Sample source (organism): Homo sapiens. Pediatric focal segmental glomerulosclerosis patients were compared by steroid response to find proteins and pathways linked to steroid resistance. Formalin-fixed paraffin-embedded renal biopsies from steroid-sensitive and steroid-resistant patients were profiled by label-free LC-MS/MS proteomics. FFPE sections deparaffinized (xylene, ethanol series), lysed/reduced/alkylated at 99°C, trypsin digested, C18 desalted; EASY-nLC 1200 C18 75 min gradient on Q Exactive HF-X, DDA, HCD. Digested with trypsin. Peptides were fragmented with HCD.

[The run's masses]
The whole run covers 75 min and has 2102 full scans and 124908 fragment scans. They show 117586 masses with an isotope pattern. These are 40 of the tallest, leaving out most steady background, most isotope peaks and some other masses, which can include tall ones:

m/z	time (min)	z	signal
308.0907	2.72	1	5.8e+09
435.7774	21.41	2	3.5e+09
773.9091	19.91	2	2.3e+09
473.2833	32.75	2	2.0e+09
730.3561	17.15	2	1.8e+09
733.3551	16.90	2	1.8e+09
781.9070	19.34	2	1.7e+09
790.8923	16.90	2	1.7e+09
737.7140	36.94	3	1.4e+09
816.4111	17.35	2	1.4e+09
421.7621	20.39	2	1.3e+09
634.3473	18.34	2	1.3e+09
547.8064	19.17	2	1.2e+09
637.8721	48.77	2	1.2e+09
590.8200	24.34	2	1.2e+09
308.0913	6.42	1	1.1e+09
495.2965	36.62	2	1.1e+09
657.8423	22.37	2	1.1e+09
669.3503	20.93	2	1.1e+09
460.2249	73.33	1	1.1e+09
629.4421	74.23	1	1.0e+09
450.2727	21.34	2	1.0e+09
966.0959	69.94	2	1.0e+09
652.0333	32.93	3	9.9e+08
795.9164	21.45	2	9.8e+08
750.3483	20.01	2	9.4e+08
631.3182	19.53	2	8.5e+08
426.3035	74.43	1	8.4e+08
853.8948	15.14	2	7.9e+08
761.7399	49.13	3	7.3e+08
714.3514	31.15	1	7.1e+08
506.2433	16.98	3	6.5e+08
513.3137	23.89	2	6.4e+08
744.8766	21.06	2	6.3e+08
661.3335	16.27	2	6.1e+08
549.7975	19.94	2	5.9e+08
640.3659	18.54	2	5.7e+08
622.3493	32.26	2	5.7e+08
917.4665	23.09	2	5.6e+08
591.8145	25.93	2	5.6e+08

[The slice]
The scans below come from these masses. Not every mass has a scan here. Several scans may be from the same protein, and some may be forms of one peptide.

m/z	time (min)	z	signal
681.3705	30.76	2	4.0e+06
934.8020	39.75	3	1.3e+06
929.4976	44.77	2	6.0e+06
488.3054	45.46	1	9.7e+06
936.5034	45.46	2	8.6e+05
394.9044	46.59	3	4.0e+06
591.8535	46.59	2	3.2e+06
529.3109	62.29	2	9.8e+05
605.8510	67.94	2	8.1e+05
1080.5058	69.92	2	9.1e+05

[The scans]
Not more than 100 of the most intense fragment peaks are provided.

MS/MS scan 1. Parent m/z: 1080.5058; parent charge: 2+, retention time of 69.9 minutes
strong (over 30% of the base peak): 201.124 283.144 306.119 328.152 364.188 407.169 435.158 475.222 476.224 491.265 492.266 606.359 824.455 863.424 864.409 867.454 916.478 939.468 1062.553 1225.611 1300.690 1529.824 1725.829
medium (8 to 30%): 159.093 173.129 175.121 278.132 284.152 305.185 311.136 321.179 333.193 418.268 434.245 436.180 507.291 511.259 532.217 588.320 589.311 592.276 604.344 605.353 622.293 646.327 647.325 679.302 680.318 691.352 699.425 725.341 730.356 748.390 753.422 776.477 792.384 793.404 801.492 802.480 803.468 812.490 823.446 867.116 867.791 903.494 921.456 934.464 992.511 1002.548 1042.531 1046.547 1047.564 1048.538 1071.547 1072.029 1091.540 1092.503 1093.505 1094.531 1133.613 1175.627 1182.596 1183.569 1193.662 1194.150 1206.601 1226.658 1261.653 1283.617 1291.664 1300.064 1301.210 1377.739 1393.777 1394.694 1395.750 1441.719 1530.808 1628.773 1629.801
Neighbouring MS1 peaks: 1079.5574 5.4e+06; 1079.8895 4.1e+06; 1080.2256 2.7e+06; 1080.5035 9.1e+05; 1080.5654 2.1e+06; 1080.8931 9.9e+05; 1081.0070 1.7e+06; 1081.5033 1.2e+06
Interpreted peaks: 321.179: y_3; 622.293: y_5; 679.302: y_6; 792.384: y_7; 939.468: y_8; 1283.617: y_11; 1628.773: y_14; 1725.829: y_15; 863.424: y_15 2+; 306.119: b_3; 435.158: b_4; 532.217: b_5; 921.456: y_8-H2O; 407.169: a_4; 159.093: imm W
Peptide: (-17.03)-QGHEPPTFTGWFLGWDSSK
Match probability: 99%
Source protein: Scinderin (SCIN, Q9Y6U3)

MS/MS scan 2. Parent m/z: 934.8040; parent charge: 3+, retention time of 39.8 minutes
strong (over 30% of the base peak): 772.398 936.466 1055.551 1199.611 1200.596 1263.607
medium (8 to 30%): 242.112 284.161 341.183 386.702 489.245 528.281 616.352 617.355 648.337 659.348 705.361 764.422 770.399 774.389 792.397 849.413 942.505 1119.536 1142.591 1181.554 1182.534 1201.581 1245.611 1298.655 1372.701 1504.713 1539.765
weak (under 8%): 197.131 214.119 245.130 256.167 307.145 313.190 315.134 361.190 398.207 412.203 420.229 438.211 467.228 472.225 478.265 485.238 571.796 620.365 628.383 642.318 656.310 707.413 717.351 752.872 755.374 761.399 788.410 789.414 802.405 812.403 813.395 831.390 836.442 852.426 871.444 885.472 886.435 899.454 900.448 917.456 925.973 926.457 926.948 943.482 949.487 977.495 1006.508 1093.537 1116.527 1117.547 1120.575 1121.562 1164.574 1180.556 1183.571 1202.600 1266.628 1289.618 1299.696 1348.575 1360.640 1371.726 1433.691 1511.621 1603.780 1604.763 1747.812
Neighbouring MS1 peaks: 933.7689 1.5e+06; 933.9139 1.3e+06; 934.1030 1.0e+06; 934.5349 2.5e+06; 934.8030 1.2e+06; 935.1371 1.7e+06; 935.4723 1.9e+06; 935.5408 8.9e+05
Interpreted peaks: 361.190: y_3; 489.245: y_4; 659.348: y_6; 772.398: y_7; 386.702: y_7 2+; 885.472: y_8; 942.505: y_9; 1055.551: y_10; 528.281: y_10 2+; 1142.591: y_11; 571.796: y_11 2+; 1199.611: y_12; 1298.655: y_13; 1539.765: y_16; 770.399: y_16 2+; 977.495: y_20 2+; 315.134: b_4; 792.397: b_9; 849.413: b_10; 1116.527: b_13; 1263.607: b_14; 1433.691: b_16; 1504.713: b_17; 1603.780: b_18; 1747.812: b_20; 642.318: y_6-NH3; 755.374: y_7-NH3; 705.361: y_15-NH3 2+; 761.399: y_16-H2O 2+; 774.389: b_9-H2O; 831.390: b_10-H2O; 1245.611: b_14-H2O; 284.161: int(P(+15.99)GL); 341.183: int(P(+15.99)GAV); 398.207: int(P(+15.99)GAVG); 478.265: int(PP(+15.99)GPI); 485.238: int(P(+15.99)GAVGS)
Peptide: GSP(+15.99)GPP(+15.99)GPIGPP(+15.99)GFP(+15.99)GAVGSP(+15.99)GLP(+15.99)GLQGER
Match probability: 60%
Not ruled out: something else (40%)
Source protein: Collagen alpha-1(XVI) chain (COL16A1, Q07092), if the peptide is right

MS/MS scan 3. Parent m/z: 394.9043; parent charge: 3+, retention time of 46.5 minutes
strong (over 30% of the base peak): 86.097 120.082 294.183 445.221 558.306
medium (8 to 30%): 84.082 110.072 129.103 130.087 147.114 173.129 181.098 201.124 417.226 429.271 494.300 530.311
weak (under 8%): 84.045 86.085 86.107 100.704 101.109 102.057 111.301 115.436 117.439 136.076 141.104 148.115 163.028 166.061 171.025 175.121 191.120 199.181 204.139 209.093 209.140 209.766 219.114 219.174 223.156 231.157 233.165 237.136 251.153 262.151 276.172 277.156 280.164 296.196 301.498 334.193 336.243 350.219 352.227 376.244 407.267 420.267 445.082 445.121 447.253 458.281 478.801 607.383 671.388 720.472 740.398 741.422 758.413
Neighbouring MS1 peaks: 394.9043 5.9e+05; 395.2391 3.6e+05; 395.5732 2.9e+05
Interpreted peaks: 147.114: y_1; 294.183: y_2; 407.267: y_3; 204.139: y_3 2+; 494.300: y_4; 607.383: y_5; 720.472: y_6; 429.271: y_7 2+; 478.801: y_8 2+; 129.103: y_1-H2O; 130.087: y_1-NH3; 276.172: y_2-H2O; 277.156: y_2-NH3; 352.227: y_6-NH3 2+; 420.267: y_7-H2O 2+; 209.093: b_2-H2O; 445.221: b_4-H2O; 558.306: b_5-H2O; 671.388: b_6-H2O; 758.413: b_7-H2O; 102.057: a_1; 173.129: int(LS-CO); 201.124: int(LS); 209.140: int(VH-CO); 223.156: int(HL-CO); 237.136: int(VH); 251.153: int(HL); 350.219: int(VHL); 84.045: imm E-H2O; 84.082: imm K-NH3; 86.097: imm L/I; 101.109: imm K; 110.072: imm H; 120.082: imm F; 148.115: y_1 13C
Peptide: EPVHLLSLFK
Match probability: 99%
Source protein: Scinderin (SCIN, Q9Y6U3)

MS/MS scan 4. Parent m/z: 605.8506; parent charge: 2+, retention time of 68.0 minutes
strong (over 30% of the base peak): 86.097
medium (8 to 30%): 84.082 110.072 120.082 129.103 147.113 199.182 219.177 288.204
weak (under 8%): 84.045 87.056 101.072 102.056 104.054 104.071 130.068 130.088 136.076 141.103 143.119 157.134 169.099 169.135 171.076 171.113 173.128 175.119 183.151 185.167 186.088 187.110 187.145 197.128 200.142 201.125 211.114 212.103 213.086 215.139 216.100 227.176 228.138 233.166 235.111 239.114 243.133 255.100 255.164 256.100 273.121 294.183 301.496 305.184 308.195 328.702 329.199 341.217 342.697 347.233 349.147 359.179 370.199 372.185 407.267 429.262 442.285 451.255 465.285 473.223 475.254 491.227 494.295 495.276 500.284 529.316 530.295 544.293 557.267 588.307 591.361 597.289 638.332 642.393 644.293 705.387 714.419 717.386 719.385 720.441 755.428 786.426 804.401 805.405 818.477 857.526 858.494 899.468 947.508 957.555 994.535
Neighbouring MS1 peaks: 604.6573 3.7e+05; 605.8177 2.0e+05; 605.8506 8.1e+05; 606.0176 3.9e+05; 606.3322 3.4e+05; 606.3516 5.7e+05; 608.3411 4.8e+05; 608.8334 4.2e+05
Compared with scan 3, this peptide measures about 28.00 Da heavier. The peaks in common include scan 3's y_1, y_2, y_3, y_4 and y_7 2+.
Interpreted peaks: 147.113: y_1; 294.183: y_2; 407.267: y_3; 494.295: y_4; 857.526: y_7; 429.262: y_7 2+; 255.100: b_2; 491.227: b_4; 717.386: b_6; 129.103: y_1-H2O; 130.088: y_1-NH3; 473.223: b_4-H2O; 786.426: b_7-H2O; 169.135: int(PV-CO); 173.128: int(LS-CO); 197.128: int(PV); 199.182: int(LL-CO); 201.125: int(LS); 227.176: int(LL); 84.045: imm E-H2O; 84.082: imm K-NH3; 86.097: imm L/I; 102.056: imm E; 110.072: imm H; 120.082: imm F
Peptide: (+27.99)-EPVHLLSLFK
Match probability: 85%
Not ruled out: something else (15%)
Source protein: Scinderin (SCIN, Q9Y6U3)

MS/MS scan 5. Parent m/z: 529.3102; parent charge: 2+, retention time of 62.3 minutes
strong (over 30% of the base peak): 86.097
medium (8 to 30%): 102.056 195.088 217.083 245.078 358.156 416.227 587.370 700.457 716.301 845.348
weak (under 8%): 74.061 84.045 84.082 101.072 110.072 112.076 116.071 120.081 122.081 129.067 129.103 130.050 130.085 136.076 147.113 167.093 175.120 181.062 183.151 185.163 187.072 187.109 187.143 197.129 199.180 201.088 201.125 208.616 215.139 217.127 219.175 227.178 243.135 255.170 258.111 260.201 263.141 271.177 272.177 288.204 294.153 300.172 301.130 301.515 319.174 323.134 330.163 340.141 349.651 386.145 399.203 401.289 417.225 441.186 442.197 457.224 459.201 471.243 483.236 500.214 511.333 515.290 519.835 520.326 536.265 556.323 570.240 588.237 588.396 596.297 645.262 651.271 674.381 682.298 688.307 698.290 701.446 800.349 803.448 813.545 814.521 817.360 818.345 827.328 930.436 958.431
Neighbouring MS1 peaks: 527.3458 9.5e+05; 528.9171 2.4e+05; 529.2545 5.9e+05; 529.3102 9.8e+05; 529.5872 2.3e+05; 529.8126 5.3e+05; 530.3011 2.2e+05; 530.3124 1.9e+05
Interpreted peaks: 175.120: y_1; 288.204: y_2; 401.289: y_3; 587.370: y_4; 700.457: y_5; 813.545: y_6; 245.078: b_2; 471.243: b_4; 271.177: y_2-NH3; 217.083: a_2; 330.163: a_3; 199.180: int(II-CO); 215.139: int(EI-CO); 227.178: int(II); 243.135: int(EI); 272.177: int(IW-CO); 300.172: int(IW); 84.045: imm E-H2O; 86.097: imm L/I; 102.056: imm E
Peptide: DEIIWLLR
Match probability: 99%
Source protein: Nck-associated protein 1 (NCKAP1, Q9Y2A7)

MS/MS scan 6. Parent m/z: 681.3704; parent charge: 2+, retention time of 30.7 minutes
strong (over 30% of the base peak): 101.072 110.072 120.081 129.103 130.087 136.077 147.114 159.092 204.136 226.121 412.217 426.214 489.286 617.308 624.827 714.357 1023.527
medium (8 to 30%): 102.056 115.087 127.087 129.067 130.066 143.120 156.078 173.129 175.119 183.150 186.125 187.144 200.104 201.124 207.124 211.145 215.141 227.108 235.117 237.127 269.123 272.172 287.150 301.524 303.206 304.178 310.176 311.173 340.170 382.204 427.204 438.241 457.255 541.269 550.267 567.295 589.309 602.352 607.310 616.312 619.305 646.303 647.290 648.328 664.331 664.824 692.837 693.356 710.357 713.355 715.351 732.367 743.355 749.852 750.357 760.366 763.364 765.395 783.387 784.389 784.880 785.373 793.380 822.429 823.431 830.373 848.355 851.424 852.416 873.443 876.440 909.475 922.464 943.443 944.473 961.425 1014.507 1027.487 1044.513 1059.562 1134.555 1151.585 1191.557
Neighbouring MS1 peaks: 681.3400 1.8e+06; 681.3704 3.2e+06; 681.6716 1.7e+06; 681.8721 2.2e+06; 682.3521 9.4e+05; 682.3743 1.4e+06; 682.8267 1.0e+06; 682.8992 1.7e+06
Interpreted peaks: 147.114: y_1; 204.136: y_2; 303.206: y_3; 489.286: y_4; 909.475: y_8; 1023.527: y_9; 1151.585: y_10; 624.827: y_11 2+; 211.145: b_2; 760.366: b_7; 873.443: b_8; 129.103: y_1-H2O; 130.087: y_1-NH3; 186.125: y_2-H2O; 1134.555: y_10-NH3; 567.295: y_10-H2O 2+; 616.312: y_11-NH3 2+; 183.150: a_2; 732.367: a_7; 101.072: imm Q; 136.077: imm Y; 159.092: imm W
Peptide: LPQNSGYIWVGK
Match probability: 99%
Source protein: Scinderin (SCIN, Q9Y6U3)
Probable second peptide in the scan: FRPSEPHFTLDGNSFYK (3+, m/z 681.34): 304.178: b_2; 310.176: y_2; 617.308: b_5; 714.357: b_6; 830.373: y_7; 851.424: b_7

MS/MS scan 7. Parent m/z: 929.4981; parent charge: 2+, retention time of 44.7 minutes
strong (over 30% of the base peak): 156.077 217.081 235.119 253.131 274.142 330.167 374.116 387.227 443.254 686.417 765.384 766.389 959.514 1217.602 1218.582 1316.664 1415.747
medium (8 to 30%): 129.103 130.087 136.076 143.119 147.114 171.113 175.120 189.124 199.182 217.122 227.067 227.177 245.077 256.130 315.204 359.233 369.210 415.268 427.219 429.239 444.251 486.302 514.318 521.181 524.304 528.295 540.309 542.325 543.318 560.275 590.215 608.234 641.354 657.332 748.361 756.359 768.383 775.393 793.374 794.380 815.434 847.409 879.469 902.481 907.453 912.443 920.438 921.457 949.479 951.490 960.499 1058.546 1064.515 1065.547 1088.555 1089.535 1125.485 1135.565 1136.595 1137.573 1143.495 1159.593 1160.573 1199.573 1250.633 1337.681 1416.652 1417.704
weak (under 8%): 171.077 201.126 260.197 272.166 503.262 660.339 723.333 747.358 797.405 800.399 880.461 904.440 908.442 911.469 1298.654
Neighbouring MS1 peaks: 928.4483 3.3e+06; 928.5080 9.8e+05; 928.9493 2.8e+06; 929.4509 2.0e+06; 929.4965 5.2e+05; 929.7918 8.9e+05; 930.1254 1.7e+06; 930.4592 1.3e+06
Interpreted peaks: 147.114: y_1; 260.197: y_2; 686.417: y_6; 902.481: y_8; 959.514: y_9; 1088.555: y_10; 1217.602: y_11; 1316.664: y_12; 1415.747: y_13; 217.081: b_2; 330.167: b_3; 443.254: b_4; 542.325: b_5; 129.103: y_1-H2O; 130.087: y_1-NH3; 1199.573: y_11-H2O; 1298.654: y_12-H2O; 524.304: b_5-H2O; 427.219: int(PSEL); 540.309: int(PSELI)
Peptide: SELIVVEEGSEPSELIK
Match probability: 99%
Source protein: Scinderin (SCIN, Q9Y6U3)

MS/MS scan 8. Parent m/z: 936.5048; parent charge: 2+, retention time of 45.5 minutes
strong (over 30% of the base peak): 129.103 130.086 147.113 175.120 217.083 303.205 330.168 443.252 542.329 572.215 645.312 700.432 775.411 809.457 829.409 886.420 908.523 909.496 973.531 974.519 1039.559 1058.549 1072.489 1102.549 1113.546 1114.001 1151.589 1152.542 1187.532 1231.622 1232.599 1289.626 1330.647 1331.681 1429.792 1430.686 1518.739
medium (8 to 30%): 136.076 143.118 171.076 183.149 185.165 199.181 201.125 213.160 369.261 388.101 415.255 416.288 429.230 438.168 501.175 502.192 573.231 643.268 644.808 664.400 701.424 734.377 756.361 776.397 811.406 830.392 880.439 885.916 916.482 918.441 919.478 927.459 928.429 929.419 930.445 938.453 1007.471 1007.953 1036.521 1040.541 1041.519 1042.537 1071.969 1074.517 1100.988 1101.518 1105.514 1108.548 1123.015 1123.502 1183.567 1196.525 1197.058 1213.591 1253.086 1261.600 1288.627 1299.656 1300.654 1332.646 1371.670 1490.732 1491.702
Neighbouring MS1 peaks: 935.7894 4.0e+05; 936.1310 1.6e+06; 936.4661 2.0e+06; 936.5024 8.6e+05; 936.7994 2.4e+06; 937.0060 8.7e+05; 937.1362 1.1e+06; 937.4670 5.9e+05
Relative to scan 7, this peptide measures about 14.01 Da heavier. Recurring here: scan 7's b_2, b_3, b_4, b_5 and y_1. Shifted by that mass: that scan's y_6 to 700.432, y_8 to 916.482, y_9 to 973.531, y_10 to 1102.549, y_11 to 1231.622.
Interpreted peaks: 147.113: y_1; 700.432: y_6; 916.482: y_8; 973.531: y_9; 1102.549: y_10; 1231.622: y_11; 1330.647: y_12; 217.083: b_2; 330.168: b_3; 443.252: b_4; 542.329: b_5; 129.103: y_1-H2O; 130.086: y_1-NH3; 1213.591: y_11-H2O; 415.255: a_4
Peptide: SELIVVEEGSEPSE(+14.02)LIK
Match probability: 80%
Not ruled out: something else (20%)
Source protein: Scinderin (SCIN, Q9Y6U3), if the peptide is right

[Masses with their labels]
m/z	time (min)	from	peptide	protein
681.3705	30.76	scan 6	LPQNSGYIWVGK	SCIN
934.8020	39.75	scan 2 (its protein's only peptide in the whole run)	GSP(+15.99)GPP(+15.99)GPIGPP(+15.99)GFP(+15.99)GAVGSP(+15.99)GLP(+15.99)GLQGER (uncertain)	COL16A1, if the peptide is right (rests on one peptide)
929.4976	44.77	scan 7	SELIVVEEGSEPSELIK	SCIN
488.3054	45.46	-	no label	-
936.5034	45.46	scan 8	SELIVVEEGSEPSE(+14.02)LIK (uncertain)	SCIN, if the peptide is right
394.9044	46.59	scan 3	EPVHLLSLFK	SCIN
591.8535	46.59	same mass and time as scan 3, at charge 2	EPVHLLSLFK	SCIN
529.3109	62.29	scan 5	DEIIWLLR	NCKAP1
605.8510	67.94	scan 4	(+27.99)-EPVHLLSLFK	SCIN
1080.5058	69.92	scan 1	(-17.03)-QGHEPPTFTGWFLGWDSSK	SCIN

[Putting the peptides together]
- Scans 1, 3, 4, 6 and 7: 4 peptides of Scinderin (SCIN, Q9Y6U3). These scans cover residues 206-222, 478-487, 545-556 and 696-714 of its 715 residues. Scan 8 may belong here too.